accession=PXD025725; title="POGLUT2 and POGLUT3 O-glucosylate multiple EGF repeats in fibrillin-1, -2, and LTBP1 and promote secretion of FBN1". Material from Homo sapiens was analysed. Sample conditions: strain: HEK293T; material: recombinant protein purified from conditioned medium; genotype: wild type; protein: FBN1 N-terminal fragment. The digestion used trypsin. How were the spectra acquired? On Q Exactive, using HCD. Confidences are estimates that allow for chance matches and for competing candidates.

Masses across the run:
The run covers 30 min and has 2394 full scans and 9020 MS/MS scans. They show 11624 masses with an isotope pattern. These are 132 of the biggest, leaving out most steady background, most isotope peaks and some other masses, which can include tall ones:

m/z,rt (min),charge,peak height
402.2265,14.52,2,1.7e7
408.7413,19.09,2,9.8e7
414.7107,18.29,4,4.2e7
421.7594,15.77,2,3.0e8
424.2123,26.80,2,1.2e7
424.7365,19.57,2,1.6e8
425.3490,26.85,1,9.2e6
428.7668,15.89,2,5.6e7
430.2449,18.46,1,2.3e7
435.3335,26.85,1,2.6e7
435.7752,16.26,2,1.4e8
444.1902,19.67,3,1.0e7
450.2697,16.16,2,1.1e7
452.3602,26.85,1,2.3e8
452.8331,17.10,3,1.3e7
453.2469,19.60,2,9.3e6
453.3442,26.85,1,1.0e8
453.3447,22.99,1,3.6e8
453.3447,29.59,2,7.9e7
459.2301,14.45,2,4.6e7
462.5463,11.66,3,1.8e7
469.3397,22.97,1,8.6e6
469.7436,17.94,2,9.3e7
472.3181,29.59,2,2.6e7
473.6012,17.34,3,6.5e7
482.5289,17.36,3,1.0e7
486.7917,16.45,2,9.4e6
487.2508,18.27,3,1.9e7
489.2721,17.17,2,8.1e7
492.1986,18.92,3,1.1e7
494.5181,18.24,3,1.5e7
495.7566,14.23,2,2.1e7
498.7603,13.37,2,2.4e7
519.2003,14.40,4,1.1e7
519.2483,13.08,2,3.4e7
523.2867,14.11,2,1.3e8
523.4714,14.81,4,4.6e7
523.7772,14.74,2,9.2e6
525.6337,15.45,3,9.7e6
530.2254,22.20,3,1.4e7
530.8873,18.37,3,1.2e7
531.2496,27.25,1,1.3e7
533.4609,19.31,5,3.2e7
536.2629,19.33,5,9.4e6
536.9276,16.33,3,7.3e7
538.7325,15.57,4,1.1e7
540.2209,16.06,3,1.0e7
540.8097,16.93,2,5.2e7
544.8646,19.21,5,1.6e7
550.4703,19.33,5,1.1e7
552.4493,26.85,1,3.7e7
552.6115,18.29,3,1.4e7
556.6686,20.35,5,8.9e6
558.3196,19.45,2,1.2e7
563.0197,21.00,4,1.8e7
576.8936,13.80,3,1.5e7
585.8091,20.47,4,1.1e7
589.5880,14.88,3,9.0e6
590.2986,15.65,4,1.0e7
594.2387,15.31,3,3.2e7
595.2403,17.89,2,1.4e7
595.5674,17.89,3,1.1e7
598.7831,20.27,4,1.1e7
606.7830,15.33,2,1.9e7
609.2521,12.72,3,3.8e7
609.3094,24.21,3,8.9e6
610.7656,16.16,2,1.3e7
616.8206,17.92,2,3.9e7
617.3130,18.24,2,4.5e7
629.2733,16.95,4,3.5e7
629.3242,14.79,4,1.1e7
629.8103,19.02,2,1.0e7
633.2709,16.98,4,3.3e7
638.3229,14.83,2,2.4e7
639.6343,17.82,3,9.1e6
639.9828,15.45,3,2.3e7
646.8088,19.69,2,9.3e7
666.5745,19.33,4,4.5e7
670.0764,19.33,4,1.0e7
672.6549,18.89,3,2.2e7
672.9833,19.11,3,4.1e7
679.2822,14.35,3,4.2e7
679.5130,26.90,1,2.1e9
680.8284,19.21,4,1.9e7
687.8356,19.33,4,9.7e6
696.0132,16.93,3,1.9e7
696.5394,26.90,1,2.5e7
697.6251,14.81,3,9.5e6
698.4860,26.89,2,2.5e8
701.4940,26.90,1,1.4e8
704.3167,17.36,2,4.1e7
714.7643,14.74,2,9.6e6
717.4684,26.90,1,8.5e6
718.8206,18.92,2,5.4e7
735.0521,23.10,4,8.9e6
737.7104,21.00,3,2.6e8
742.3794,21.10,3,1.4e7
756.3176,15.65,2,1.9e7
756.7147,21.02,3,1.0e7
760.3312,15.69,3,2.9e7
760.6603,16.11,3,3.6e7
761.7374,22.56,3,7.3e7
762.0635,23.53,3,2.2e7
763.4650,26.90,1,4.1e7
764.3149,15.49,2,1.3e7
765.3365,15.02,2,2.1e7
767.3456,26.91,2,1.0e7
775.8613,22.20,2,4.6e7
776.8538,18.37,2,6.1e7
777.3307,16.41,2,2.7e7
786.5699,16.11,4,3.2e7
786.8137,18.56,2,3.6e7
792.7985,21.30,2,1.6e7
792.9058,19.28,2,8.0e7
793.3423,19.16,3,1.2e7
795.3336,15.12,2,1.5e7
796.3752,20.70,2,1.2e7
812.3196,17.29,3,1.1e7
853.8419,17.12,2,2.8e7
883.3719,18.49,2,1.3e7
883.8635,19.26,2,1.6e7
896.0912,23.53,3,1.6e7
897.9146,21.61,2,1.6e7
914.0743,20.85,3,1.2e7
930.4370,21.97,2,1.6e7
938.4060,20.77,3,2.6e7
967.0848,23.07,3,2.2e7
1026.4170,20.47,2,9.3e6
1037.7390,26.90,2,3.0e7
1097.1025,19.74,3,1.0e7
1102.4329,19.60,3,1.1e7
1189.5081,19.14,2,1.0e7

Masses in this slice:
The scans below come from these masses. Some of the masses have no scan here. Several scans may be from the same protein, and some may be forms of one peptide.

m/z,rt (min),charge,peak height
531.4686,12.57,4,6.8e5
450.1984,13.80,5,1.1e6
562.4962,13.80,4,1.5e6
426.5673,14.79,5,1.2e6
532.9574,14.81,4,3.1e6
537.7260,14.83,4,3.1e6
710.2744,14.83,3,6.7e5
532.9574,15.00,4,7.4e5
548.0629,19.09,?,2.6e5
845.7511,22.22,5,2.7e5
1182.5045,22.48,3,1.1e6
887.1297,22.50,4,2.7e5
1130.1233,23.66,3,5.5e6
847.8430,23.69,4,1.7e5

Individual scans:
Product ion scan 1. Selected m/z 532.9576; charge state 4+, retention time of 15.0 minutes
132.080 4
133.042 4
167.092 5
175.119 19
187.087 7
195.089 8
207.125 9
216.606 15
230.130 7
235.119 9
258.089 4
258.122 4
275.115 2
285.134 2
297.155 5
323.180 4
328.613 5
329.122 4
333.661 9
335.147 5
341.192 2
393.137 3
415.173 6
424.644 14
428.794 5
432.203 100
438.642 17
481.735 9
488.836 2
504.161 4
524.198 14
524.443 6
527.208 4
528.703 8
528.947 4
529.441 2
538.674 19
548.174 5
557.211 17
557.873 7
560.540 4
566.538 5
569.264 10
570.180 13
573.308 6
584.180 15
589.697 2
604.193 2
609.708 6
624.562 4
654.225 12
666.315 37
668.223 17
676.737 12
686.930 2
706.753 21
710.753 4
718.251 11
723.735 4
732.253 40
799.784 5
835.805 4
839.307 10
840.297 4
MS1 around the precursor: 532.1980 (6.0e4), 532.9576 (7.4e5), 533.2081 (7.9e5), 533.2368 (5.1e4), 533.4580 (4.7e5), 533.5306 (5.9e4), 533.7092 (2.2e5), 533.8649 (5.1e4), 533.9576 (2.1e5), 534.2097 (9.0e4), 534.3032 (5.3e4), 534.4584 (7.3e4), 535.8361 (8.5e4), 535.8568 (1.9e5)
Assigned peaks: y1 175.12, y2 335.15, y3 432.20, y3^2 216.61, y4 569.26, y4^2 285.13, y5 666.32, y5^2 333.66, y8^2 481.74, y11^2 710.75, y13^2 839.31, y15^3 624.56, b2 258.12, b7^2 438.64, b8^2 504.16, b9^2 584.18, b11^2 668.22, b12^2 732.25, b14^3 566.54, y3-NH3 415.17, b12-NH3^2 723.74, b14-H2O^2 840.30, a2 230.13, precursor-NH3^4 528.70, GH-CO internal 167.09, GH internal 195.09, HP-CO internal 207.13, HP internal 235.12, PC(+57.02) internal 258.09, PAQ internal 297.16, immonium C(cam) 133.04
Plausible peptides:
* AWGHPC(+57.02)EMC(+57.02)PAQPHPC(+57.02)R and a calcium ion in place of two protons (+37.947 Da), position not fixed by the fragments (confidence 90%)
Source protein: Fibrillin-1 (FBN1, P35555)

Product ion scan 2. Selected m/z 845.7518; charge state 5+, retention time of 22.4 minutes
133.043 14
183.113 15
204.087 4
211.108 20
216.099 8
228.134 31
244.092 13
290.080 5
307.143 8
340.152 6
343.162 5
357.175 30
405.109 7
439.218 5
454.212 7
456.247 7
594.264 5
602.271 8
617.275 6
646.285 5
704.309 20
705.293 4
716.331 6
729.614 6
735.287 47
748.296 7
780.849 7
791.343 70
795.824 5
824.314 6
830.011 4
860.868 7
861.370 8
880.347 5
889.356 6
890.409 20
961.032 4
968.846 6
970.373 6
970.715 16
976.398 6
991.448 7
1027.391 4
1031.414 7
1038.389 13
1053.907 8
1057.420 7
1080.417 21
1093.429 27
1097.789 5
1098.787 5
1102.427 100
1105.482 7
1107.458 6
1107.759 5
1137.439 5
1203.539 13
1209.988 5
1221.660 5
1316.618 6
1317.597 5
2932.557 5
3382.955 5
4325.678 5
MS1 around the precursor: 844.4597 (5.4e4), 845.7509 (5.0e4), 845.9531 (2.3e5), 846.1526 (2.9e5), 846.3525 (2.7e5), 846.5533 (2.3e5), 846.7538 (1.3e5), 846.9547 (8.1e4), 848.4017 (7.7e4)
Assigned peaks: y2 307.14, y3 454.21, y4 617.28, y5 704.31, y6 791.34, y7 890.41, y8 991.45, y9 1105.48, y14^2 824.31, y16^2 968.85, y18^2 1053.91, y19^2 1102.43, b2 228.13, b3 357.18, b4 456.25, b10 1203.54, b10^2 602.27, b11 1316.62, b12^2 716.33, b13^2 780.85, b14^2 860.87, y19-H2O^2 1093.43, b2-NH3 211.11, b3-NH3 340.15, b4-NH3 439.22, SQ internal 216.10, NE internal 244.09, C(+57.02)E internal 290.08, NEV internal 343.16, C(+57.02)ED internal 405.11, immonium C(cam) 133.04, b14^2 M+1 861.37
Plausible peptides:
* LNEVSQKC(+57.02)EDIDEC(+57.02)STIPGIC(+57.02)EGGEC(+57.02)TNTVSSYFC(+57.02)K + a calcium ion in place of two protons (+37.947 Da) (site open) (confidence 90%)
Source protein: Fibrillin-1 (FBN1, P35555)

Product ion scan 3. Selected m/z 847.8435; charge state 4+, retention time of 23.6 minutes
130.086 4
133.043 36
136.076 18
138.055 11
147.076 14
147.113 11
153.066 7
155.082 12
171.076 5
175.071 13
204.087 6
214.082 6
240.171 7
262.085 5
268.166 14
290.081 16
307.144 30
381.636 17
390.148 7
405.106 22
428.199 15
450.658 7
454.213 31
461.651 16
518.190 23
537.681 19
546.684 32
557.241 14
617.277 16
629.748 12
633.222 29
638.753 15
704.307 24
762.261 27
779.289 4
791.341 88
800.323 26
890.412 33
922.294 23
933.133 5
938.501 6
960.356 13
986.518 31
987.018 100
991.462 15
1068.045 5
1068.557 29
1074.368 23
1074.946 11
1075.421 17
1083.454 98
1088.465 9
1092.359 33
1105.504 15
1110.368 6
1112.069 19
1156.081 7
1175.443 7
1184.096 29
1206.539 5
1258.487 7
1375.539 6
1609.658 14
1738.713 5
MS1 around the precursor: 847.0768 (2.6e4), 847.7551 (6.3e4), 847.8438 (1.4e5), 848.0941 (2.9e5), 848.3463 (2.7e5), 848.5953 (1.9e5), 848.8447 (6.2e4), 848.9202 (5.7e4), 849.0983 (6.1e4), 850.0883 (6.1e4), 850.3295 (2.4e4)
Compared with scan 2, this peptide measures about 836.38 Da lighter. Shared peaks include scan 2's y2, y3, y4, y5, y6, y7, y8 and y9.
Assigned peaks: y1 147.11, y2 307.14, y3 454.21, y4 617.28, y5 704.31, y6 791.34, y7 890.41, y8 991.46, y9 1105.50, y10 1206.54, y14 1609.66, y15 1738.71, y19^2 1083.45, b2 290.08, b3 405.11, b4 518.19, b5 633.22, b6 762.26, b7 922.29, b9 1110.37, y1-NH3 130.09, y9-NH3 1088.47, y19-NH3^2 1074.95, b9-H2O 1092.36, a1 133.04, a2 262.09, SS-CO internal 147.08, PG internal 155.08, SS internal 175.07, IPG internal 268.17, PGIC(+57.02) internal 428.20, PGIC(+57.02)E internal 557.24, immonium Y 136.08
Plausible peptides:
* C(+57.02)EDIDEC(+57.02)STIPGIC(+57.02)EGGEC(+57.02)TNTVSSYFC(+57.02)K (confidence 99%)
Source protein: Fibrillin-1 (FBN1, P35555)

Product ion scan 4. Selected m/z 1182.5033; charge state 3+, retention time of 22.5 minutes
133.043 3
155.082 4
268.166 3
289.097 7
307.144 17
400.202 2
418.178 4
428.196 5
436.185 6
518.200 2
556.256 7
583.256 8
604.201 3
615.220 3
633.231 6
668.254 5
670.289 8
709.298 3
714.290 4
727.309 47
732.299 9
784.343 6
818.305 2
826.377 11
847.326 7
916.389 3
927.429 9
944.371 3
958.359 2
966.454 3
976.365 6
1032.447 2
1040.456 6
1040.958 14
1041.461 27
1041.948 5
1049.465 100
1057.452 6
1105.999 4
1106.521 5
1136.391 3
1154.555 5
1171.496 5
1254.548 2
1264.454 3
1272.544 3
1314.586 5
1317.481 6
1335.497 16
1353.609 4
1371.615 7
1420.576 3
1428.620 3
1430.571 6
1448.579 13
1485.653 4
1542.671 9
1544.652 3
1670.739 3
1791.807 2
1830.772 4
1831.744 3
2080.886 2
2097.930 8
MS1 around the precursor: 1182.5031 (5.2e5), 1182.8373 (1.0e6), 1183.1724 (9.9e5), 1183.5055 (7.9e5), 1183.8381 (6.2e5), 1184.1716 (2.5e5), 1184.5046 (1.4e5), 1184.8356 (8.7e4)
Assigned peaks: y2 307.14, y3 436.19, y4 583.26, y5 670.29, y6 727.31, y7 826.38, y8 927.43, y9 1041.46, y10 1154.56, y11 1314.59, y12 1428.62, y13 1485.65, y14 1542.67, y15 1670.74, y16 1830.77, y19 2097.93, y19^2 1049.47, y20^2 1106.00, b5 518.20, b6 633.23, b7 732.30, b8 847.33, b9 976.37, b10 1136.39, b11 1264.45, b12 1335.50, b13 1448.58, y3-H2O 418.18, y6-H2O 709.30, y19-NH3 2080.89, y19-H2O^2 1040.46, y19-NH3^2 1040.96, b6-H2O 615.22, b7-H2O 714.29, b9-H2O 958.36, b12-H2O 1317.48, b13-H2O 1430.57, a13 1420.58, PG internal 155.08, IPG internal 268.17, C(+57.02)Q internal 289.10, PGLC(+57.02) internal 428.20, PGLC(+57.02)Q internal 556.26, immonium C(cam) 133.04
Plausible peptides:
* TGAC(+57.02)QDVDEC(+57.02)QAIPGLC(+57.02)QGGNC(+57.02)INTVGSFEC(+57.02)K (confidence 99%)
Source protein: Fibrillin-1 (FBN1, P35555)

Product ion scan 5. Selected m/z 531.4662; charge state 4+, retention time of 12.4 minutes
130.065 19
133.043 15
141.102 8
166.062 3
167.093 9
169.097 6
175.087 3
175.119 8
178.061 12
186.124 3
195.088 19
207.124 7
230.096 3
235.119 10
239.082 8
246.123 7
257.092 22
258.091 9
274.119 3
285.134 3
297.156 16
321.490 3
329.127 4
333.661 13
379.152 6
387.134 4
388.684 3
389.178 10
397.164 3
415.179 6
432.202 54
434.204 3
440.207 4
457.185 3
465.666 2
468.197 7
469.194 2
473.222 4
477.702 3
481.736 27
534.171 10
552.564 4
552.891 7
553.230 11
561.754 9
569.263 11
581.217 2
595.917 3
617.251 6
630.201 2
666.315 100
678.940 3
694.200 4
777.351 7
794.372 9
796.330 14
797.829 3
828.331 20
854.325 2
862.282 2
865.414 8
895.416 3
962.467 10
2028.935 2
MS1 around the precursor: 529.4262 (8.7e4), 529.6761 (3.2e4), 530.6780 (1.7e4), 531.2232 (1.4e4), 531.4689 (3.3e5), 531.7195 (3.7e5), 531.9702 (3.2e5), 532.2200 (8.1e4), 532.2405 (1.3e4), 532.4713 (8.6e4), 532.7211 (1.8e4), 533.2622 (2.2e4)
Compared with scan 1, the neutral mass is about 5.97 Da lighter. The peaks in common include scan 1's y1, y3, y4, y4^2, y5, y5^2 and y8^2.
Assigned peaks: y1 175.12, y3 432.20, y4 569.26, y4^2 285.13, y5 666.32, y5^2 333.66, y6 794.37, y7 865.41, y8 962.47, y8^2 481.74, y8^3 321.49, y9^2 561.75, y13^2 828.33, y15^3 617.25, b2 274.12, b4 468.20, b7 854.33, y3-NH3 415.18, y6-NH3 777.35, y6-NH3^2 389.18, y8-NH3^2 473.22, y13-CH4SO^2 796.33, a2 246.12, a4 440.21, PA-CO internal 141.10, GH-CO internal 167.09, PA internal 169.10, GH internal 195.09, HP-CO internal 207.12, PC(+57.02)-CO internal 230.10, HP internal 235.12, PC(+57.02) internal 258.09, PAQ internal 297.16, C(+57.02)PA internal 329.13, PC(+57.02)E internal 387.13, W(+15.99)GH internal 397.16, C(+57.02)PAQ internal 457.19, PC(+57.02)EM(+15.99) internal 534.17, PC(+57.02)EM(+15.99)C(+57.02) internal 694.20, immonium C(cam) 133.04
Plausible peptides:
* AW(+15.99)GHPC(+57.02)EM(+15.99)C(+57.02)PAQPHPC(+57.02)R (confidence 70%)
* none of these (confidence 30%)
Source protein: Fibrillin-1 (FBN1, P35555), if the peptide is right

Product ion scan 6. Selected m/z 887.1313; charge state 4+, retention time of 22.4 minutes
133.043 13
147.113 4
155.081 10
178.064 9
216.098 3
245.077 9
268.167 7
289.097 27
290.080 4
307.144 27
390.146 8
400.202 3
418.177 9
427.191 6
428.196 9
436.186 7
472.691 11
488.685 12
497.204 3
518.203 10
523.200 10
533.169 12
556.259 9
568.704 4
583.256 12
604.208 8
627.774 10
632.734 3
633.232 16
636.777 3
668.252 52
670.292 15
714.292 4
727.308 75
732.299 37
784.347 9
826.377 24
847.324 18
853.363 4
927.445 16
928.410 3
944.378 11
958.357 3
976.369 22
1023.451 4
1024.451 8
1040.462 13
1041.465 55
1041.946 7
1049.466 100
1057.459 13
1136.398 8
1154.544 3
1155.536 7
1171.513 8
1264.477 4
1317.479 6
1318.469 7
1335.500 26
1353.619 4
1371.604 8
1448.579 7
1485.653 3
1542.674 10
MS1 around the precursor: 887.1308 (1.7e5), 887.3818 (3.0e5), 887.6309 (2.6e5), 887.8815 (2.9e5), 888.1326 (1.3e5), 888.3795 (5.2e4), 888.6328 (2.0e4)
The same neutral mass as scan 4, at another charge and at about the same time. Shared peaks include that scan's y5, y6, y7, y9, y10, y13, y14 and y19^2.
Assigned peaks: y1 147.11, y2 307.14, y3 436.19, y4 583.26, y5 670.29, y6 727.31, y7 826.38, y9 1041.47, y10 1154.54, y13 1485.65, y14 1542.67, y19^2 1049.47, b4 390.15, b5 518.20, b6 633.23, b7 732.30, b8 847.32, b9 976.37, b10 1136.40, b11 1264.48, b12 1335.50, b13 1448.58, y3-H2O 418.18, y9-H2O 1023.45, y9-NH3 1024.45, y19-H2O^2 1040.46, b7-H2O 714.29, b9-H2O 958.36, b12-H2O 1317.48, b12-NH3 1318.47, PG internal 155.08, NT internal 216.10, DE internal 245.08, IPG internal 268.17, C(+57.02)Q internal 289.10, EC(+57.02) internal 290.08, PGLC(+57.02) internal 428.20, DEC(+57.02)Q internal 533.17, PGLC(+57.02)Q internal 556.26, immonium C(cam) 133.04
Plausible peptides:
* TGAC(+57.02)QDVDEC(+57.02)QAIPGLC(+57.02)QGGNC(+57.02)INTVGSFEC(+57.02)K (confidence 99%)
Source protein: Fibrillin-1 (FBN1, P35555)

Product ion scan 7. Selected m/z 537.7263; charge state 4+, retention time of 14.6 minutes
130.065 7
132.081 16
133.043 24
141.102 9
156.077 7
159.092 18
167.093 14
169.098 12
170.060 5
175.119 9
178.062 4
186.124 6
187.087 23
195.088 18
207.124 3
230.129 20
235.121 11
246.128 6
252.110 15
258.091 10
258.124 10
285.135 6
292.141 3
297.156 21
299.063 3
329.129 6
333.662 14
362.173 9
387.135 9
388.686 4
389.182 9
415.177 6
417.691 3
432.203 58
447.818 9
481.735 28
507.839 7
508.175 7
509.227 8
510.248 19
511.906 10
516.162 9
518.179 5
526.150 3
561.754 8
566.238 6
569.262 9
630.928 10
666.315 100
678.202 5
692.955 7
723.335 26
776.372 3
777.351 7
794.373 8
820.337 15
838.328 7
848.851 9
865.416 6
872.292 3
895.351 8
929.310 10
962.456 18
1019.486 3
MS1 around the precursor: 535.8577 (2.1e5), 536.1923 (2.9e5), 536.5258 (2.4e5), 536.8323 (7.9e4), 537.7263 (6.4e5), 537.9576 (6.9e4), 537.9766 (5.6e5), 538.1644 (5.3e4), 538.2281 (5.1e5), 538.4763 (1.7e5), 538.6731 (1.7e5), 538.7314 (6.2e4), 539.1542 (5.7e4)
Relative to scan 1, the neutral mass is about 19.07 Da heavier. Shared peaks include that scan's b2, y1, y3, y4, y4^2, y5, y5^2 and y8^2. Shifted by that mass, divided by the ion's charge: scan 1's y15^3 to 630.93.
Assigned peaks: y1 175.12, y3 432.20, y4 569.26, y4^2 285.14, y5 666.32, y5^2 333.66, y6 794.37, y7 865.42, y8 962.46, y8^2 481.74, y9^2 561.75, y13^2 820.34, y15^3 630.93, y16^3 692.96, b2 258.12, b4 509.23, b7 895.35, y3-NH3 415.18, y6-NH3 777.35, y6-NH3^2 389.18, a2 230.13, PA-CO internal 141.10, PA internal 169.10, PH-CO internal 207.12, PH internal 235.12, GH(+57.02) internal 252.11, PC(+57.02) internal 258.09, H(+57.02)P internal 292.14, PAQ internal 297.16, C(+57.02)PA internal 329.13, PC(+57.02)E internal 387.14, PC(+57.02)EMC(+57.02) internal 678.20, immonium C(cam) 133.04, immonium W 159.09
Plausible peptides:
* AWGH(+57.02)PC(+57.02)EMC(+57.02)PAQPHPC(+57.02)R (confidence 55%)
* (+57.02)-AWGHPC(+57.02)EMC(+57.02)PAQPHPC(+57.02)R (confidence 15%)
* none of these (confidence 30%)
Source protein: Fibrillin-1 (FBN1, P35555), if the peptide is right

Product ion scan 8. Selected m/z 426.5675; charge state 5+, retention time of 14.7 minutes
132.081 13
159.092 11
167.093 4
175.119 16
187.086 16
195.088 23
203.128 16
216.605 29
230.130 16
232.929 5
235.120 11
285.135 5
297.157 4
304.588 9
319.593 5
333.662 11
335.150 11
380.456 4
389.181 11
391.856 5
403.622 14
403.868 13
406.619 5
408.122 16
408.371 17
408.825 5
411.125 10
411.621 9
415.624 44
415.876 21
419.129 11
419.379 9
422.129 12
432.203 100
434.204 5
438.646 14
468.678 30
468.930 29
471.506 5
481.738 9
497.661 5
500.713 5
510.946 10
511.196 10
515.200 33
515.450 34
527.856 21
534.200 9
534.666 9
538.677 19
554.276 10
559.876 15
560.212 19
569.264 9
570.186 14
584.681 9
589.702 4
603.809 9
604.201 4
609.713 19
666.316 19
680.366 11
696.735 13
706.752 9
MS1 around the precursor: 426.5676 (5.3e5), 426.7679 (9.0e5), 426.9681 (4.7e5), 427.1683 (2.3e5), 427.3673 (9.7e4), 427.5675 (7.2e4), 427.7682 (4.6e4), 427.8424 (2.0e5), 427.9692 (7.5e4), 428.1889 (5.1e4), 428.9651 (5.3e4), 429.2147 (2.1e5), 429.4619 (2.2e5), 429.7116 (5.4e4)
Same neutral mass as scan 1, at another charge and at about the same time. Shared peaks include that scan's y2, y3, y3^2, y4, y4^2, y5, y5^2 and y8^2.
Assigned peaks: y1 175.12, y2 335.15, y3 432.20, y3^2 216.61, y4 569.26, y4^2 285.14, y5 666.32, y5^2 333.66, y8^2 481.74, y13^3 559.88, b7^2 438.65, y6-NH3^2 389.18, a2 230.13, PAQ internal 297.16, immonium W 159.09, y13^3 M+1 560.21
Plausible peptides:
* AWGHPC(+57.02)EMC(+57.02)PAQPHPC(+57.02)R + a calcium ion in place of two protons (+37.947 Da) (site open) (confidence 90%)
Source protein: Fibrillin-1 (FBN1, P35555)

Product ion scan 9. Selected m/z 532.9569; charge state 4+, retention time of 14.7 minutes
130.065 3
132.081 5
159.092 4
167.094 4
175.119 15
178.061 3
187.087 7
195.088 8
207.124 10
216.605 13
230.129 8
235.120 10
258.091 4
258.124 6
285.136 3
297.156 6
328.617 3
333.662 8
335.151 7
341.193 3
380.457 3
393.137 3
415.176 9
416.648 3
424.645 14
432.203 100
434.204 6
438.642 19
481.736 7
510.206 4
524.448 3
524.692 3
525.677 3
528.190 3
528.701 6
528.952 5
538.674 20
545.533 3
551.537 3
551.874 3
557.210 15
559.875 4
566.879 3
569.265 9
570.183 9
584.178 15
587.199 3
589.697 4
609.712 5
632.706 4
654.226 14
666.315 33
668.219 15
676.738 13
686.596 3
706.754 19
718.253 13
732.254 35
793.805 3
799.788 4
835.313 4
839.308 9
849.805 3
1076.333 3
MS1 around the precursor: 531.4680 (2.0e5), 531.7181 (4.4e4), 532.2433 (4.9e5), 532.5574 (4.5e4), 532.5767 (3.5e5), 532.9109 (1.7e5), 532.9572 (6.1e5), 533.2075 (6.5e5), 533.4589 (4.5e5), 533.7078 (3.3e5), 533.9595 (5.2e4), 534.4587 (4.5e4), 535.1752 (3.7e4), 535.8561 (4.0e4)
The same neutral mass as scan 8, at another charge and at about the same time. Recurring here: that scan's y3, y3^2, y4, y4^2, y5, y5^2, y8^2 and y13^3.
Assigned peaks: y1 175.12, y2 335.15, y3 432.20, y3^2 216.61, y4 569.27, y4^2 285.14, y5 666.32, y5^2 333.66, y8^2 481.74, y13^2 839.31, y13^3 559.88, y16^3 686.60, b2 258.12, b7^2 438.64, b9^2 584.18, b10^2 632.71, b11^2 668.22, b12^2 732.25, y3-NH3 415.18, a2 230.13, precursor-NH3^4 528.70, GH-CO internal 167.09, GH internal 195.09, HP-CO internal 207.12, HP internal 235.12, PC(+57.02) internal 258.09, PAQ internal 297.16, immonium W 159.09, precursor-NH3^4 M+1 528.95
Plausible peptides:
* AWGHPC(+57.02)EMC(+57.02)PAQPHPC(+57.02)R and a calcium ion in place of two protons (+37.947 Da), position not fixed by the fragments (confidence 90%)
Source protein: Fibrillin-1 (FBN1, P35555)

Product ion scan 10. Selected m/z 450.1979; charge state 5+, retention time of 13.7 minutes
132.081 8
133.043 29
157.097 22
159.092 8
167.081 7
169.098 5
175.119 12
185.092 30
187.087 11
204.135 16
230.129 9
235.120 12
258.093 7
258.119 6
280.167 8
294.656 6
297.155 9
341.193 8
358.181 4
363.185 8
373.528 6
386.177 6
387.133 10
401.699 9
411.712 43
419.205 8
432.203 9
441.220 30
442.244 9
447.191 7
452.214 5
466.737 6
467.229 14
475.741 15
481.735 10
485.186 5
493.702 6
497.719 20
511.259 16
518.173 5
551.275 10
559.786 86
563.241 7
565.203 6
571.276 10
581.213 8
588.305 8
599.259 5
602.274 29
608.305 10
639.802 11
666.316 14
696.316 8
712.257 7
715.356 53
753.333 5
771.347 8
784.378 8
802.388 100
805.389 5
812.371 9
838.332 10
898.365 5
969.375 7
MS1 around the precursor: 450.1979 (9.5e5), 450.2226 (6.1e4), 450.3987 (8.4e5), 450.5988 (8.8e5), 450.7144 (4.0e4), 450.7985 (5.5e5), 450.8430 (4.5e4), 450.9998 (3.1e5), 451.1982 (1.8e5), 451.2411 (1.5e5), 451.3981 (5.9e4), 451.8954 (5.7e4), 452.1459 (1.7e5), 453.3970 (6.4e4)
Assigned peaks: y1 175.12, y4 588.31, y4^2 294.66, y5^2 363.19, y6^2 411.71, y7^2 475.74, y8^2 511.26, y9^2 559.79, y9^3 373.53, y10^2 639.80, y14^3 599.26, b7 838.33, b8 969.38, b8^2 485.19, b9^2 565.20, y4-NH3 571.28, y6-NH3 805.39, y7-NH3^2 467.23, y9-NH3^2 551.28, a2 230.13, PAQ internal 297.16, PC(+57.02)E internal 387.13, PC(+57.02)EM internal 518.17, immonium C(cam) 133.04, immonium W 159.09
Plausible peptides:
* AWGHPC(+57.02)EMC(+57.02)PAQPHPC(+57.02)RR (confidence 99%)
Source protein: Fibrillin-1 (FBN1, P35555)

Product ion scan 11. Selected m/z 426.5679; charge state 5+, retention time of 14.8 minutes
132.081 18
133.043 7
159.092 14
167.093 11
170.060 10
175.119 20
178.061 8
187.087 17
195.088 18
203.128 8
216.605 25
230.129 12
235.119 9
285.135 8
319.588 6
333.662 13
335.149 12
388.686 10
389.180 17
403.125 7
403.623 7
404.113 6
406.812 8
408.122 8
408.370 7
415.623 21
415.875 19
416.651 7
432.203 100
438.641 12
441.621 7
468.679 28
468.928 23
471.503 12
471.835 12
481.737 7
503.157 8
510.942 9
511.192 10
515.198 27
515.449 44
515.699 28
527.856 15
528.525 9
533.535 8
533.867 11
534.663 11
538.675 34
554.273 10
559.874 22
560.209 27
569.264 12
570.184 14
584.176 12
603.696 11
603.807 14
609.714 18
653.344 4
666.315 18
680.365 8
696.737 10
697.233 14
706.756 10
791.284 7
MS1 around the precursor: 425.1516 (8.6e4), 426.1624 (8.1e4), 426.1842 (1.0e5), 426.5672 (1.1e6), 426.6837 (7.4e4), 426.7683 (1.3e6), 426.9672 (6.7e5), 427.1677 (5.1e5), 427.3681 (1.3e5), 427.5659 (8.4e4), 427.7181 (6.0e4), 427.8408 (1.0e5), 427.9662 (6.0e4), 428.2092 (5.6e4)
Same neutral mass as scan 1, in a different charge state and at about the same time. Recurring here: scan 1's y2, y3, y3^2, y4, y4^2, y5, y5^2 and y8^2.
Assigned peaks: y1 175.12, y2 335.15, y3 432.20, y3^2 216.61, y4 569.26, y4^2 285.14, y5 666.32, y5^2 333.66, y8^2 481.74, y13^3 559.87, b7^2 438.64, b9^2 584.18, y6-NH3^2 389.18, a2 230.13, immonium C(cam) 133.04, immonium W 159.09, y13^3 M+1 560.21
Plausible peptides:
* AWGHPC(+57.02)EMC(+57.02)PAQPHPC(+57.02)R + a calcium ion in place of two protons (+37.947 Da) (site open) (confidence 90%)
Source protein: Fibrillin-1 (FBN1, P35555)

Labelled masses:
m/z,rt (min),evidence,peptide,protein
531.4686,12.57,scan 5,AW(+15.99)GHPC(+57.02)EM(+15.99)C(+57.02)PAQPHPC(+57.02)R (uncertain),"FBN1, if the peptide is right"
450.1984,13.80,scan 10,AWGHPC(+57.02)EMC(+57.02)PAQPHPC(+57.02)RR,FBN1
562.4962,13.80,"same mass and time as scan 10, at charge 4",AWGHPC(+57.02)EMC(+57.02)PAQPHPC(+57.02)RR,FBN1
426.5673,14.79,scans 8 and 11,AWGHPC(+57.02)EMC(+57.02)PAQPHPC(+57.02)R with a calcium ion in place of two protons (+37.947 Da); the site is not settled,FBN1
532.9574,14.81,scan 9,"AWGHPC(+57.02)EMC(+57.02)PAQPHPC(+57.02)R and a calcium ion in place of two protons (+37.947 Da), position not fixed by the fragments",FBN1
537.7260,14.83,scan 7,AWGH(+57.02)PC(+57.02)EMC(+57.02)PAQPHPC(+57.02)R (uncertain),"FBN1, if the peptide is right"
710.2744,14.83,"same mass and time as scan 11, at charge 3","AWGHPC(+57.02)EMC(+57.02)PAQPHPC(+57.02)R plus a calcium ion in place of two protons (+37.947 Da), site not determined",FBN1
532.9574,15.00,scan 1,AWGHPC(+57.02)EMC(+57.02)PAQPHPC(+57.02)R with a calcium ion in place of two protons (+37.947 Da); the site is not settled,FBN1
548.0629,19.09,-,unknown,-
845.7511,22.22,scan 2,"LNEVSQKC(+57.02)EDIDEC(+57.02)STIPGIC(+57.02)EGGEC(+57.02)TNTVSSYFC(+57.02)K and a calcium ion in place of two protons (+37.947 Da), position not fixed by the fragments",FBN1
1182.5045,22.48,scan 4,TGAC(+57.02)QDVDEC(+57.02)QAIPGLC(+57.02)QGGNC(+57.02)INTVGSFEC(+57.02)K,FBN1
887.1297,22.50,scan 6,TGAC(+57.02)QDVDEC(+57.02)QAIPGLC(+57.02)QGGNC(+57.02)INTVGSFEC(+57.02)K,FBN1
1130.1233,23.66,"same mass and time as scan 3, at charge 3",C(+57.02)EDIDEC(+57.02)STIPGIC(+57.02)EGGEC(+57.02)TNTVSSYFC(+57.02)K,FBN1
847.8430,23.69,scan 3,C(+57.02)EDIDEC(+57.02)STIPGIC(+57.02)EGGEC(+57.02)TNTVSSYFC(+57.02)K,FBN1

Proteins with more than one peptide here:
- Scans 1, 2, 3, 4, 6, 8, 9, 10 and 11: 5 peptides of Fibrillin-1 (FBN1, P35555). These scans cover residues 216-233, 241-272 and 279-314 of its 2871 residues. Scans 5 and 7 may belong here too.